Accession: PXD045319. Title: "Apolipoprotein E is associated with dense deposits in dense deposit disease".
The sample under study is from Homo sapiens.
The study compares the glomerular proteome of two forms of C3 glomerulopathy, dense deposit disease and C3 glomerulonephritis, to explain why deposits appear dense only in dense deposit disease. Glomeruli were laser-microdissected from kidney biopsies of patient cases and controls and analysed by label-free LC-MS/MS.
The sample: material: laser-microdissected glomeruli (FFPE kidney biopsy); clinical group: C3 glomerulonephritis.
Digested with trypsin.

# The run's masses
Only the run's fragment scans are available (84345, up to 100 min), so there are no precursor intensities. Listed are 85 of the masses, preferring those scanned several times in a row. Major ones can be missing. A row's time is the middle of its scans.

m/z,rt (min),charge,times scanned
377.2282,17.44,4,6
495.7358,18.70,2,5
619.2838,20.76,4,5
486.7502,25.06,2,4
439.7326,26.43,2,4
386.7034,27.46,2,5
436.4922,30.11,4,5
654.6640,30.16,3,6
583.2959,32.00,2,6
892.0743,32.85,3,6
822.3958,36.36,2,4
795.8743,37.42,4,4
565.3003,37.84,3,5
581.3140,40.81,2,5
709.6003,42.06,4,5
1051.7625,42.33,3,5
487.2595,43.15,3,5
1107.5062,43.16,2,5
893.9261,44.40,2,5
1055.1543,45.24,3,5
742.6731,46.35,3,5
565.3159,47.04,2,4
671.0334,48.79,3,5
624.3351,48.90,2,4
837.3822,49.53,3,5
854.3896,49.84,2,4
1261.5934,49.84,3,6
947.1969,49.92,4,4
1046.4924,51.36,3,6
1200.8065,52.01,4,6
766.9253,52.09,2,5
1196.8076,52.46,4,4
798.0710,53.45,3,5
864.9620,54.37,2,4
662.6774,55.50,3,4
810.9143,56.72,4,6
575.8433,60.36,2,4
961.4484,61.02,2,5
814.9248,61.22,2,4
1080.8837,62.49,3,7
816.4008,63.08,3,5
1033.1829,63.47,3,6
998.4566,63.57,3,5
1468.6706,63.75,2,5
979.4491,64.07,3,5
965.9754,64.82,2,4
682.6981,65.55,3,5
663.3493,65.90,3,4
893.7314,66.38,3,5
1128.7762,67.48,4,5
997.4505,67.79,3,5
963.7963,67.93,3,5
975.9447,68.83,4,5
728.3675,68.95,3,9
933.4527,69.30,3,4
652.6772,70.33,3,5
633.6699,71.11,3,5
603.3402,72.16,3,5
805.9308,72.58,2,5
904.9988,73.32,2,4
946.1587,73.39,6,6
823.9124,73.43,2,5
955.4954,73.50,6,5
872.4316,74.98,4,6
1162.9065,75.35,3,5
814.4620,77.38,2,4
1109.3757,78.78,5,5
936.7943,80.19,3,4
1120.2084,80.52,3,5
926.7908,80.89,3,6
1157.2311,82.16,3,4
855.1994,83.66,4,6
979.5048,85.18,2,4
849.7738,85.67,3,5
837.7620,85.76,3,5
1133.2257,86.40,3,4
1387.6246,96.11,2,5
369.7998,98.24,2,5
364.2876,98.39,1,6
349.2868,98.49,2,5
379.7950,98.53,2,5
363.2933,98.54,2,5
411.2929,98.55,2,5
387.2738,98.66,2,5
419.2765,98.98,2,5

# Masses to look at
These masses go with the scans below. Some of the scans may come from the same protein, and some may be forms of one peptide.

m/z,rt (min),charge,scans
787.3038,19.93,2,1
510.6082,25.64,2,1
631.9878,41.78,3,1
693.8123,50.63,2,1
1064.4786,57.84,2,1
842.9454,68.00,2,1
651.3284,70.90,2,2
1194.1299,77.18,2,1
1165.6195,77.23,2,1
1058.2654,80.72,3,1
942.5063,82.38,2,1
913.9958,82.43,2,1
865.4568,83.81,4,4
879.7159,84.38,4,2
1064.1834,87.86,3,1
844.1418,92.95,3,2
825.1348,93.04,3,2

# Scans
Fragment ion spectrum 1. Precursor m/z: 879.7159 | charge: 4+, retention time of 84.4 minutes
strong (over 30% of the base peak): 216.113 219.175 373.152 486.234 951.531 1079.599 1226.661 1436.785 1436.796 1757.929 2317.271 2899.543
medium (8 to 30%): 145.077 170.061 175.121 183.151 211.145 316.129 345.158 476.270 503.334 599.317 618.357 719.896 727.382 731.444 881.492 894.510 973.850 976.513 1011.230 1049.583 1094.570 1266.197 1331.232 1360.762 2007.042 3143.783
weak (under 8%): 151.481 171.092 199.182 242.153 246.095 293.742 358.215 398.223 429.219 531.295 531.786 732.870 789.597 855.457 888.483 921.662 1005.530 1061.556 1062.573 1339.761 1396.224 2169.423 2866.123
Fragment matches: 175.121 [y1 +R], 503.334 [y4 +SLK], 618.357 [y5 +D], 731.444 [y6 +I], 894.510 [y7 +Y], 951.531 [y8 +G], 476.270 [y8^2+], 1079.599 [y9 +Q], 1226.661 [y10 +F], 1339.761 [y11 +I], 1436.785 [y12 +P], 2317.271 [y20], 1331.232 [y23^2+ +MNV], 3143.783 [y27], 373.152 [b2 +[Carbamidomethyl]-WE], 486.234 [b3 +L], 599.317 [b4 +L], 727.382 [b5 +Q], 855.457 [b6 +Q], 1061.556 [y9-H2O], 1062.573 [y9-NH3], 531.295 [y9-H2O^2+], 531.786 [y9-NH3^2+], 888.483 [y15-NH3^2+], 2899.543 [y25-H2O], 216.113 [a1], 345.158 [a2], 183.151 [int(PI-CO)], 211.145 [int(PI)], 242.153 [int(LQ)], 358.215 [int(PIF)]
Interpretation: [Carbamidomethyl]-WELLQQMNVGTRPINLEPIFQGYIDSLKR - 0.70
From: Keratin, type II cytoskeletal 2 epidermal (KRT2, P35908) (or a close relative), a common contaminant, if the peptide is right

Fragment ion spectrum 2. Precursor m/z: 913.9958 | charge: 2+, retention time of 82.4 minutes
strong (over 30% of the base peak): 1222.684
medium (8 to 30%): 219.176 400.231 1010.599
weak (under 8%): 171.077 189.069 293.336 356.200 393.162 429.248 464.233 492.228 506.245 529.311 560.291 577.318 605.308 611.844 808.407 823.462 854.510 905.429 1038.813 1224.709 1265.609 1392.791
Fragment matches: 400.231 [y3 +PQR], 854.510 [y7], 1010.599 [y9 +GV], 1222.684 [y11 +PD], 611.844 [y11^2+], 1392.791 [y13 +GI], 189.069 [b2 +GM], 492.228 [b5 +VFG], 605.308 [b6 +I], 464.233 [a5], 577.318 [a6]
Interpretation: GMVFGIPDGVLELVPQR - 0.90
From: Basement membrane-specific heparan sulfate proteoglycan core protein (HSPG2, P98160)

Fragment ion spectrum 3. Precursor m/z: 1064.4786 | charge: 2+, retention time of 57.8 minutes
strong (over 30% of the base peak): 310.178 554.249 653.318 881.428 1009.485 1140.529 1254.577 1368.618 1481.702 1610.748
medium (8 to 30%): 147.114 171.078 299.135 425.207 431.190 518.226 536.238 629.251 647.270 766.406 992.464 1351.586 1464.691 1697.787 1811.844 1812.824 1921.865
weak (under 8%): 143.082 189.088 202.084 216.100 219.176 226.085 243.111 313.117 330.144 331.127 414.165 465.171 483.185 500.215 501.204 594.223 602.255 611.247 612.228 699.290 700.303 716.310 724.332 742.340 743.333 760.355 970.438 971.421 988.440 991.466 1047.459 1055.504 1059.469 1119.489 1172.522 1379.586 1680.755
Fragment matches: 147.114 [y1 +K], 310.178 [y2 +Y], 425.207 [y3 +D], 554.249 [y4 +E], 653.318 [y5 +V], 766.406 [y6 +L], 881.428 [y7 +D], 1009.485 [y8 +Q], 1140.529 [y9 +M], 1254.577 [y10 +N], 1368.618 [y11 +N], 1481.702 [y12 +L], 1610.748 [y13 +E], 1697.787 [y14 +S], 1811.844 [y15 +N], 970.438 [y16^2+ +Q], 189.088 [b2 +TS], 431.190 [b4 +QN], 518.226 [b5 +S], 647.270 [b6 +E], 760.355 [b7 +L], 988.440 [b9 +NN], 1119.489 [b10 +M], 536.238 [y4-H2O], 991.466 [y8-H2O], 992.464 [y8-NH3], 1351.586 [y11-NH3], 1464.691 [y12-NH3], 1680.755 [y14-NH3], 1921.865 [y16-H2O], 171.078 [b2-H2O], 299.135 [b3-H2O], 414.165 [b4-NH3], 500.215 [b5-H2O], 501.204 [b5-NH3], 629.251 [b6-H2O], 742.340 [b7-H2O], 743.333 [b7-NH3], 971.421 [b9-NH3], 202.084 [int(NS)], 216.100 [int(SQ)], 243.111 [int(QN)], 313.117 [int(NSE-H2O)], 330.144 [int(SQN)], 331.127 [int(NSE)]
Interpretation: TSQNSELNNMQDLVEDYK - 0.99
From: Keratin, type II cytoskeletal 2 epidermal (KRT2, P35908) (or a close relative), a common contaminant

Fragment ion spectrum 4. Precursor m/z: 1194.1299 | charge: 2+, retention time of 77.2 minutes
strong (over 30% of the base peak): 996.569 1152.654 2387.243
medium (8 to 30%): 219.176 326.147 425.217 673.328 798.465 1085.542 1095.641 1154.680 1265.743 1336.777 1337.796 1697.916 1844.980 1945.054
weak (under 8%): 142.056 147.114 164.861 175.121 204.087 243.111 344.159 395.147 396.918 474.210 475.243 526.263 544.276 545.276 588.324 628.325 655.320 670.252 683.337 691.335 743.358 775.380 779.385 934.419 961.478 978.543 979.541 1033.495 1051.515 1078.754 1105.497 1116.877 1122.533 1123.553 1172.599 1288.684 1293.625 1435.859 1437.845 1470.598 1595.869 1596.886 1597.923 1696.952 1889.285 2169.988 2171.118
Fragment matches: 175.121 [y1 +R], 475.243 [y3 +NW], 588.324 [y4 +I], 798.465 [y6 +PI], 996.569 [y8 +PT], 1095.641 [y9 +V], 1152.654 [y10 +G], 1265.743 [y11 +I], 1336.777 [y12 +A], 1435.859 [y13 +V], 1595.869 [y14 +C[Carbamidomethyl]], 1696.952 [y15 +T], 1945.054 [y17 +TF], 243.111 [b2 +[Carbamidomethyl]-GQ], 344.159 [b3 +T], 544.276 [b5 +VT], 691.335 [b6 +F], 1051.515 [b9 +TC[Carbamidomethyl]V], 1122.533 [b10 +A], 978.543 [y8-H2O], 979.541 [y8-NH3], 326.147 [b3-H2O], 425.217 [b4-H2O], 526.263 [b5-H2O], 673.328 [b6-H2O], 775.380 [b7-NH3], 934.419 [b8-H2O], 1033.495 [b9-H2O], 1105.497 [b10-NH3]
Interpretation: [Carbamidomethyl]-GQTVTFTC[Carbamidomethyl]VAIGVPTPIINWR - 0.70
From: Basement membrane-specific heparan sulfate proteoglycan core protein (HSPG2, P98160), if the peptide is right

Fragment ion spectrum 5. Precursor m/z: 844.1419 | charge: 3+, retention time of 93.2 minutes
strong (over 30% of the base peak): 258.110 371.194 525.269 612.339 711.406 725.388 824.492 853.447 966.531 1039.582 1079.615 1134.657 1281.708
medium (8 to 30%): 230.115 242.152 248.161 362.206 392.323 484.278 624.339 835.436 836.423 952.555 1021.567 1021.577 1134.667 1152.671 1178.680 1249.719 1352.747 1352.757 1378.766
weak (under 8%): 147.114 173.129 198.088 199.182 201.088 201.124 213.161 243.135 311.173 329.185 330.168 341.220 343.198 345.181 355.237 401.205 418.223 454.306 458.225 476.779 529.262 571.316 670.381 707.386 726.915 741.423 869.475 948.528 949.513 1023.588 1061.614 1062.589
Fragment matches: 147.114 [y1 +K], 248.161 [y2 +T], 362.206 [y3 +N], 525.269 [y4 +Y], 624.339 [y5 +V], 725.388 [y6 +T], 853.447 [y7 +Q], 966.531 [y8 +I], 1079.615 [y9 +L], 1178.680 [y10 +V], 1249.719 [y11 +A], 1378.766 [y12 +E], 258.110 [b2 +[Carbamidomethyl]-AE], 371.194 [b3 +L], 484.278 [b4 +L], 612.339 [b5 +Q], 711.406 [b6 +V], 824.492 [b7 +L], 952.555 [b8 +Q], 1039.582 [b9 +S], 1152.671 [b10 +L], 1281.708 [b11 +E], 1352.747 [b12 +A], 345.181 [y3-NH3], 835.436 [y7-H2O], 836.423 [y7-NH3], 418.223 [y7-H2O^2+], 948.528 [y8-H2O], 949.513 [y8-NH3], 1061.614 [y9-H2O], 1062.589 [y9-NH3], 1021.567 [b9-H2O], 1134.657 [b10-H2O], 230.115 [a2], 343.198 [a3], 173.129 [int(SL-CO)], 201.088 [int(EA)], 201.124 [int(SL)], 213.161 [int(VL)], 242.152 [int(LQ)], 243.135 [int(EL)], 311.173 [int(LQS-H2O)], 329.185 [int(LQS)], 330.168 [int(SLE)], 341.220 [int(LQV)], 355.237 [int(LLQ)], 401.205 [int(SLEA)], 454.306 [int(LLQV)], 458.225 [int(QSLE)]
Interpretation: [Carbamidomethyl]-AELLQVLQSLEAVLIQTVYNTK - 0.75
From: Basement membrane-specific heparan sulfate proteoglycan core protein (HSPG2, P98160), if the peptide is right

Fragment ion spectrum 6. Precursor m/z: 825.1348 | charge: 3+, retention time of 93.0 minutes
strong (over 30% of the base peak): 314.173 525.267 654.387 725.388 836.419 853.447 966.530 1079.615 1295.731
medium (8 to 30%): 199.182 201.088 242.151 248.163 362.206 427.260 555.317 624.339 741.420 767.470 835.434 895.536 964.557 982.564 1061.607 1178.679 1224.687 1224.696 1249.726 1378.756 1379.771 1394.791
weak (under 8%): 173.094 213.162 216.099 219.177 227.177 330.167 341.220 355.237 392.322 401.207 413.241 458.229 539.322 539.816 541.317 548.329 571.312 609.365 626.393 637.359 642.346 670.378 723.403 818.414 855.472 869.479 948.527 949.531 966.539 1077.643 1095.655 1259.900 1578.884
Fragment matches: 248.163 [y2 +TK], 362.206 [y3 +N], 525.267 [y4 +Y], 624.339 [y5 +V], 725.388 [y6 +T], 853.447 [y7 +Q], 966.530 [y8 +I], 1079.615 [y9 +L], 1178.679 [y10 +V], 1249.726 [y11 +A], 1378.756 [y12 +E], 1578.884 [y14 +SL], 201.088 [b2 +AE], 314.173 [b3 +L], 427.260 [b4 +L], 555.317 [b5 +Q], 654.387 [b6 +V], 767.470 [b7 +L], 895.536 [b8 +Q], 982.564 [b9 +S], 1095.655 [b10 +L], 1224.687 [b11 +E], 1295.731 [b12 +A], 1394.791 [b13 +V], 835.434 [y7-H2O], 836.419 [y7-NH3], 948.527 [y8-H2O], 1061.607 [y9-H2O], 637.359 [b6-NH3], 964.557 [b9-H2O], 1077.643 [b10-H2O], 173.094 [a2], 626.393 [a6], 199.182 [int(LL-CO)], 213.162 [int(VL)], 216.099 [int(QS)], 227.177 [int(LL)], 242.151 [int(LQ)], 330.167 [int(SLE)], 341.220 [int(LQV)], 355.237 [int(LLQ)], 401.207 [int(SLEA)], 413.241 [int(LEAV)], 458.229 [int(QSLE)]
Interpretation: AELLQVLQSLEAVLIQTVYNTK - 0.99
From: Basement membrane-specific heparan sulfate proteoglycan core protein (HSPG2, P98160)

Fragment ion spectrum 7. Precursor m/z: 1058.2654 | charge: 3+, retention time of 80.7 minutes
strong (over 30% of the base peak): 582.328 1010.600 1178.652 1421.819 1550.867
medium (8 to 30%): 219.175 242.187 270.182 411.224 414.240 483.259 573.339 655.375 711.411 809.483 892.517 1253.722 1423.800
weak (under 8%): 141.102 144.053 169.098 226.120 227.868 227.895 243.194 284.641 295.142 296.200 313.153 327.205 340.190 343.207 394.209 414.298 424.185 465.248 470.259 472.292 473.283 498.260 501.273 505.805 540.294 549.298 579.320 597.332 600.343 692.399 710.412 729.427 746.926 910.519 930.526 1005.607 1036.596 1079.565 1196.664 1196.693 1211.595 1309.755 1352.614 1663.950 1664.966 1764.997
Fragment matches: 472.292 [y4], 573.339 [y5 +T], 729.427 [y7 +GV], 1010.600 [y10 +PAL], 505.805 [y10^2+], 1196.693 [y12 +SV], 1253.722 [y13 +G], 1421.819 [y15 +PA], 711.411 [y15^2+], 1550.867 [y16 +E], 1663.950 [y17 +I], 1764.997 [y18 +T], 1423.800 [y29^2+], 270.182 [b2 +[Carbamidomethyl]-VL], 327.205 [b3 +G], 414.240 [b4 +S], 501.273 [b5 +S], 600.343 [b6 +V], 1196.664 [b12], 1309.755 [b13 +L], 655.375 [y6-NH3], 483.259 [b5-H2O], 582.328 [b6-H2O], 1079.565 [b11-H2O], 1178.652 [b12-H2O], 242.187 [a2], 141.102 [int(PA-CO)], 169.098 [int(PA)], 226.120 [int(PAG)], 313.153 [int(PAGS)], 340.190 [int(PLE)], 411.224 [int(PLEA)], 498.260 [int(PLEAS)], 597.332 [int(PLEASV)], 1664.966 [y17 iso1]
Interpretation: [Carbamidomethyl]-VLGSSVPLEASVLVTIEPAGSVPALGVTPTVR - 0.70
From: Basement membrane-specific heparan sulfate proteoglycan core protein (HSPG2, P98160), if the peptide is right

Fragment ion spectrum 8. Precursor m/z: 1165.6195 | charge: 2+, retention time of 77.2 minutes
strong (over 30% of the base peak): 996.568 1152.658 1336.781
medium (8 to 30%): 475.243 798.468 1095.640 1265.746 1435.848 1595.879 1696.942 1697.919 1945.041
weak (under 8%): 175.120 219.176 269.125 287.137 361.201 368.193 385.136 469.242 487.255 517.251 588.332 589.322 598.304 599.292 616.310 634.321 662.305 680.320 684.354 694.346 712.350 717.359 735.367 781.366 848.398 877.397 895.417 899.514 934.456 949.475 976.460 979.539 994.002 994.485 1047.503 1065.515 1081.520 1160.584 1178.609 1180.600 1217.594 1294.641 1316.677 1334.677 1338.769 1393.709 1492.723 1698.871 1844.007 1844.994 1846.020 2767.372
Fragment matches: 175.120 [y1 +R], 361.201 [y2 +W], 475.243 [y3 +N], 588.332 [y4 +I], 798.468 [y6 +PI], 899.514 [y7 +T], 996.568 [y8 +P], 1095.640 [y9 +V], 1152.658 [y10 +G], 1265.746 [y11 +I], 1336.781 [y12 +A], 1435.848 [y13 +V], 1595.879 [y14 +C[Carbamidomethyl]], 1696.942 [y15 +T], 1844.007 [y16 +F], 1945.041 [y17 +T], 287.137 [b3 +GQT], 487.255 [b5 +VT], 634.321 [b6 +F], 735.367 [b7 +T], 895.417 [b8 +C[Carbamidomethyl]], 994.485 [b9 +V], 1065.515 [b10 +A], 1178.609 [b11 +I], 1334.677 [b13 +GV], 979.539 [y8-NH3], 269.125 [b3-H2O], 368.193 [b4-H2O], 469.242 [b5-H2O], 616.310 [b6-H2O], 717.359 [b7-H2O], 877.397 [b8-H2O], 976.460 [b9-H2O], 1047.503 [b10-H2O], 1160.584 [b11-H2O], 1217.594 [b12-H2O], 1316.677 [b13-H2O]
Interpretation: GQTVTFTC[Carbamidomethyl]VAIGVPTPIINWR - 0.99
From: Basement membrane-specific heparan sulfate proteoglycan core protein (HSPG2, P98160)

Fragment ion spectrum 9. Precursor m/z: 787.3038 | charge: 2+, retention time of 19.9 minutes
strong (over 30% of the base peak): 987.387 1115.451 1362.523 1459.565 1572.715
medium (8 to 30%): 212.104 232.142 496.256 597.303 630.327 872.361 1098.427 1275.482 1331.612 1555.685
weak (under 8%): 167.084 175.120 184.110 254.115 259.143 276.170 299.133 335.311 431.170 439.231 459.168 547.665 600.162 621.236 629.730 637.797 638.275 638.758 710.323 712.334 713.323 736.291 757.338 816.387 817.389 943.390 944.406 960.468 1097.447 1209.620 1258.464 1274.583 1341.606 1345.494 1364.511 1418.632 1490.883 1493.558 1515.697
Fragment matches: 175.120 [y1 +R], 276.170 [y2 +T], 439.231 [y3 +Y], 496.256 [y4 +G], 597.303 [y5 +T], 712.334 [y6 +D], 872.361 [y7 +C[Carbamidomethyl]], 987.387 [y8 +D], 1115.451 [y9 +Q], 1275.482 [y10 +C[Carbamidomethyl]], 1362.523 [y11 +S], 1459.565 [y12 +P], 212.104 [b2 +[Carbamidomethyl]-GP], 299.133 [b3 +S], 459.168 [b4 +C[Carbamidomethyl]], 259.143 [y2-NH3], 1097.447 [y9-H2O], 1098.427 [y9-NH3], 1258.464 [y10-NH3], 629.730 [y10-NH3^2+], 1345.494 [y11-NH3], 184.110 [a2]
Interpretation: [Carbamidomethyl]-GPSC[Carbamidomethyl]QDC[Carbamidomethyl]DTGYTR - 0.70
From: Basement membrane-specific heparan sulfate proteoglycan core protein (HSPG2, P98160), if the peptide is right

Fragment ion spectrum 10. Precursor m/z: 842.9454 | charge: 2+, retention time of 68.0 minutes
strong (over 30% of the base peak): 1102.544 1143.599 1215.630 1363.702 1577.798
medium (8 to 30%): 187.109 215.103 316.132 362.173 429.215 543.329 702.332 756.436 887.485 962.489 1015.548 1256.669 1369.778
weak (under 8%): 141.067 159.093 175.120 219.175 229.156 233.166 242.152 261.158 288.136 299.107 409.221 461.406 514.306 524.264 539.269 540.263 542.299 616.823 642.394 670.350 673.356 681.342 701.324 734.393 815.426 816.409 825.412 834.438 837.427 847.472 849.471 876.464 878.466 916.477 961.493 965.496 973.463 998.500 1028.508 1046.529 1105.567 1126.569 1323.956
Fragment matches: 229.156 [y2 +PI], 543.329 [y5 +GTR], 642.394 [y6 +V], 756.436 [y7 +N], 887.485 [y8 +M], 1015.548 [y9 +Q], 1143.599 [y10 +Q], 1256.669 [y11 +L], 1369.778 [y12 +L], 316.132 [b2 +WE], 429.215 [b3 +L], 542.299 [b4 +L], 670.350 [b5 +Q], 998.500 [y9-NH3], 1126.569 [y10-NH3], 288.136 [a2], 514.306 [a4], 834.438 [precursor-NH3^2+], 159.093 [immonium W]
Interpretation: WELLQQMNVGTRPI - 0.99
From: Keratin, type II cytoskeletal 2 epidermal (KRT2, P35908) (or a close relative), a common contaminant

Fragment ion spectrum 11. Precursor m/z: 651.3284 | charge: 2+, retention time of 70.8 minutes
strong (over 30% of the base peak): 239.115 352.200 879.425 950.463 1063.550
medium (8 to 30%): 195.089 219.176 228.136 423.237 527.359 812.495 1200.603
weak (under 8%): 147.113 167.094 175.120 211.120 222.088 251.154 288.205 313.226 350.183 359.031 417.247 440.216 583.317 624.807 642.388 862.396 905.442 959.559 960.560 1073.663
Fragment matches: 175.120 [y1 +R], 288.205 [y2 +L], 417.247 [y3 +E], 879.425 [y7], 440.216 [y7^2+], 950.463 [y8 +A], 1063.550 [y9 +L], 1200.603 [y10 +H], 239.115 [b2 +TH], 352.200 [b3 +L], 423.237 [b4 +A], 862.396 [y7-NH3], 211.120 [a2]
Interpretation: THLAPYSDELR - 0.99
From: Apolipoprotein A-I (APOA1, P02647)

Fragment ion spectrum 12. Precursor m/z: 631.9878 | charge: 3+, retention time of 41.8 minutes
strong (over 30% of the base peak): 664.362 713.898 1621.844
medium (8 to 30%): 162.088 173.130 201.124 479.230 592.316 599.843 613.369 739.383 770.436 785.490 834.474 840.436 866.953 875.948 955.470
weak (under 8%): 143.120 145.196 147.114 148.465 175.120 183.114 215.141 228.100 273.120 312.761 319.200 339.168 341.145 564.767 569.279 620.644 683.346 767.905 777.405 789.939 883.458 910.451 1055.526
Fragment matches: 147.114 [y1 +K], 319.200 [y3 +TA], 479.230 [y4 +C[Carbamidomethyl]], 592.316 [y5 +I], 739.383 [y6 +F], 767.905 [y14^2+], 1621.844 [y15 +S], 273.120 [b2 +[Carbamidomethyl]-SQ], 840.436 [b8], 955.470 [b9 +D], 201.124 [y2-NH3], 866.953 [y16-NH3^2+], 341.145 [int(PGAD)]
Interpretation: [Carbamidomethyl]-SQSVRPGADVTFIC[Carbamidomethyl]TAK - 0.70
From: Basement membrane-specific heparan sulfate proteoglycan core protein (HSPG2, P98160), if the peptide is right

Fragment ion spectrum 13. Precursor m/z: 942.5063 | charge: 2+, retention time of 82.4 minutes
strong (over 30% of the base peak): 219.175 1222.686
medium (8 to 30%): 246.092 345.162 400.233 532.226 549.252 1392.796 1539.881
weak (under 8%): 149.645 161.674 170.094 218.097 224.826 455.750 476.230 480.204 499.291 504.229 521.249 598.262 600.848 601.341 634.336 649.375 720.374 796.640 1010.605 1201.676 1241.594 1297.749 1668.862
Against scan 2, this peptide measures about 57.02 Da heavier. The peaks in common include scan 2's y3, y9, y11 and y13. Moved by the same mass: scan 2's b2 to 246.092, b5 to 549.252.
Fragment matches: 400.233 [y3 +PQR], 1010.605 [y9], 1222.686 [y11 +PD], 1392.796 [y13 +GI], 246.092 [b2 +[Carbamidomethyl]-GM], 345.162 [b3 +V], 549.252 [b5 +FG], 218.097 [a2]
Interpretation: [Carbamidomethyl]-GMVFGIPDGVLELVPQR - 0.70
From: Basement membrane-specific heparan sulfate proteoglycan core protein (HSPG2, P98160), if the peptide is right

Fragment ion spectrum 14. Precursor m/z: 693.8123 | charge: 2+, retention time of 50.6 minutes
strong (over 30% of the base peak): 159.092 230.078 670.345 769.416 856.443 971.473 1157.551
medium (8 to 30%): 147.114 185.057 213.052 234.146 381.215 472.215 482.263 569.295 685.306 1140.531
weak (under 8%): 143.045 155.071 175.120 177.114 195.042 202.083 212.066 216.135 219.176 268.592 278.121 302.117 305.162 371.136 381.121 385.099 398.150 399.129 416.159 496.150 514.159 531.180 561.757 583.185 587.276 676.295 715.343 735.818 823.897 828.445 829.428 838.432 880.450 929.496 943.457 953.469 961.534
Fragment matches: 147.114 [y1 +K], 234.146 [y2 +S], 381.215 [y3 +F], 482.263 [y4 +T], 569.295 [y5 +S], 670.345 [y6 +T], 769.416 [y7 +V], 856.443 [y8 +S], 971.473 [y9 +D], 1157.551 [y10 +W], 230.078 [b2 +DN], 416.159 [b3 +W], 531.180 [b4 +D], 216.135 [y2-H2O], 838.432 [y8-H2O], 953.469 [y9-H2O], 1140.531 [y10-NH3], 212.066 [b2-H2O], 213.052 [b2-NH3], 398.150 [b3-H2O], 399.129 [b3-NH3], 514.159 [b4-NH3], 202.083 [a2], 685.306 [precursor-NH3^2+], 302.117 [int(WD)], 159.092 [immonium W]
Interpretation: DNWDSVTSTFSK - 0.99
From: Apolipoprotein A-I (APOA1, P02647)

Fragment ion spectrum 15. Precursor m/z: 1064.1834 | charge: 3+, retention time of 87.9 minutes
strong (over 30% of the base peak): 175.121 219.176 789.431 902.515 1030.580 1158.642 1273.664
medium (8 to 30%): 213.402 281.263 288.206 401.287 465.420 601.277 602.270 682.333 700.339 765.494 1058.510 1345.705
Fragment matches: 175.121 [y1 +R], 288.206 [y2 +L], 401.287 [y3 +L], 789.431 [y6 +QEM], 902.515 [y7 +I], 1030.580 [y8 +Q], 1158.642 [y10 +GA], 1273.664 [y11 +D], 1058.510 [y20^2+], 601.277 [b5], 700.339 [b6 +V], 682.333 [b6-H2O]
Interpretation: ELDGWVFVELDVGSEGNADGAQIQEMLLR - 0.90
From: Basement membrane-specific heparan sulfate proteoglycan core protein (HSPG2, P98160)

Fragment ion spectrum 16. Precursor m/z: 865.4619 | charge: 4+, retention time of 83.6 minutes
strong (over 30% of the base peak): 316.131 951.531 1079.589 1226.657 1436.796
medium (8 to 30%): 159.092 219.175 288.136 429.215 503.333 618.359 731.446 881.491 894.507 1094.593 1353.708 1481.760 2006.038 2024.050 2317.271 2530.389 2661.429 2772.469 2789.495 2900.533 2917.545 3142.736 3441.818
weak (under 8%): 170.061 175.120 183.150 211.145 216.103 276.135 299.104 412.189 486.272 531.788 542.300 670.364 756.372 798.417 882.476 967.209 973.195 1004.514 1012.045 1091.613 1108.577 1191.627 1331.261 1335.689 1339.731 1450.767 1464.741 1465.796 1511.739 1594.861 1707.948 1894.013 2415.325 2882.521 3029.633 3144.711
Relative to scan 10, this peptide measures about 1773.94 Da heavier. The peaks in common include that scan's b2, b3, b4 and b5. Shifted by that mass: scan 10's y5 to 2317.271 (y20 here), y7 to 2530.389 (y22 here), y8 to 2661.429 (y23 here), y9 to 2789.495 (y24 here), y10 to 2917.545 (y25 here).
Fragment matches: 175.120 [y1 +R], 503.333 [y4 +SLK], 618.359 [y5 +D], 731.446 [y6 +I], 894.507 [y7 +Y], 951.531 [y8 +G], 1079.589 [y9 +Q], 1226.657 [y10 +F], 1436.796 [y12 +PI], 2317.271 [y20], 2530.389 [y22 +NV], 2661.429 [y23 +M], 2789.495 [y24 +Q], 2917.545 [y25 +Q], 973.195 [y25^3+], 316.131 [b2 +WE], 429.215 [b3 +L], 542.300 [b4 +L], 670.364 [b5 +Q], 798.417 [b6 +Q], 1894.013 [b16], 531.788 [y9-NH3^2+], 2772.469 [y24-NH3], 2900.533 [y25-NH3], 1450.767 [y25-NH3^2+], 2006.038 [b17-NH3], 1108.577 [b19-NH3^2+], 288.136 [a2], 183.150 [int(PI-CO)], 211.145 [int(PI)], 276.135 [int(FQ)], 486.272 [int(PIFQ)], 159.092 [immonium W]
Interpretation: WELLQQMNVGTRPINLEPIFQGYIDSLKR - 0.99
From: Keratin, type II cytoskeletal 2 epidermal (KRT2, P35908) (or a close relative), a common contaminant

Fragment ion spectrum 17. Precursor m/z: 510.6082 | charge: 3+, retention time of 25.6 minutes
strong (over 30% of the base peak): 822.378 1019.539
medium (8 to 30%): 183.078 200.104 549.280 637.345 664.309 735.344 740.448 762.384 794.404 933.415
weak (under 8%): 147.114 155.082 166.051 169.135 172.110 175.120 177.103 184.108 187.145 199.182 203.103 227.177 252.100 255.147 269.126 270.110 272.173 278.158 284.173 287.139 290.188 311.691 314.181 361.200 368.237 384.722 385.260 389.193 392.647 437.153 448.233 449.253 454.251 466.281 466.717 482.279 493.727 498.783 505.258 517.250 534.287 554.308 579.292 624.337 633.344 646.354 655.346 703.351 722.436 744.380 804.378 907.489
Fragment matches: 147.114 [y1 +K], 278.158 [y2 +M], 633.344 [y5 +VQQ], 762.384 [y6 +E], 554.308 [b4], 655.346 [b5 +T], 384.722 [b6^2+ +I], 449.253 [b7^2+ +E], 498.783 [b8^2+ +V], 389.193 [y3-NH3], 517.250 [y4-NH3], 744.380 [y6-H2O], 637.345 [b5-H2O]
Interpretation: [Carbamidomethyl]-RKPDTIEVQQMK - 0.25 / RK[Carbamidomethyl]PDTIEVQQMK - 0.10
From: Moesin (MSN, P26038) (or a close relative), if the peptide is right

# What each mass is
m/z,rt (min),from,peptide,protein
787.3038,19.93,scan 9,[Carbamidomethyl]-GPSC[Carbamidomethyl]QDC[Carbamidomethyl]DTGYTR (uncertain),"HSPG2, if the peptide is right"
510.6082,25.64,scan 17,[Carbamidomethyl]-RKPDTIEVQQMK (only a guess),"MSN (or a close relative), if the peptide is right"
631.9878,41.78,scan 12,[Carbamidomethyl]-SQSVRPGADVTFIC[Carbamidomethyl]TAK (uncertain),"HSPG2, if the peptide is right"
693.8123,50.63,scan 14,DNWDSVTSTFSK,APOA1
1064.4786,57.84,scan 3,TSQNSELNNMQDLVEDYK,"KRT2 (or a close relative), a contaminant"
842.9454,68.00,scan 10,WELLQQMNVGTRPI,"KRT2 (or a close relative), a contaminant"
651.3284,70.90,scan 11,THLAPYSDELR,APOA1
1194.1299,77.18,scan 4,[Carbamidomethyl]-GQTVTFTC[Carbamidomethyl]VAIGVPTPIINWR (uncertain),"HSPG2, if the peptide is right"
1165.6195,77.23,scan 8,GQTVTFTC[Carbamidomethyl]VAIGVPTPIINWR,HSPG2
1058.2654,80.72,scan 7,[Carbamidomethyl]-VLGSSVPLEASVLVTIEPAGSVPALGVTPTVR (uncertain),"HSPG2, if the peptide is right"
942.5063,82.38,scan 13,[Carbamidomethyl]-GMVFGIPDGVLELVPQR (uncertain),"HSPG2, if the peptide is right"
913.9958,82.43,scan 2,GMVFGIPDGVLELVPQR,HSPG2
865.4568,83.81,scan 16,WELLQQMNVGTRPINLEPIFQGYIDSLKR,"KRT2 (or a close relative), a contaminant"
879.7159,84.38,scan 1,[Carbamidomethyl]-WELLQQMNVGTRPINLEPIFQGYIDSLKR (uncertain),"KRT2 (or a close relative), a contaminant, if the peptide is right"
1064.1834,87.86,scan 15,ELDGWVFVELDVGSEGNADGAQIQEMLLR,HSPG2
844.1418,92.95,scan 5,[Carbamidomethyl]-AELLQVLQSLEAVLIQTVYNTK (uncertain),"HSPG2, if the peptide is right"
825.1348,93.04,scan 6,AELLQVLQSLEAVLIQTVYNTK,HSPG2

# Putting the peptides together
- Scans 2, 6, 8 and 15: 4 peptides of Basement membrane-specific heparan sulfate proteoglycan core protein (HSPG2, P98160). These scans cover residues 139-167, 421-441, 486-502 and 680-701 of its 4391 residues. Scans 4, 5, 7, 9, 12 and 13 may belong here too.
- Scans 3, 10 and 16: 3 peptides of Keratin, type II cytoskeletal 2 epidermal (KRT2, P35908), a common contaminant. These scans cover residues 210-238 and 248-265 of its 639 residues. Scan 1 may belong here too.
- Scans 11 and 14: 2 peptides of Apolipoprotein A-I (APOA1, P02647). These scans cover residues 72-83 and 185-195 of its 267 residues.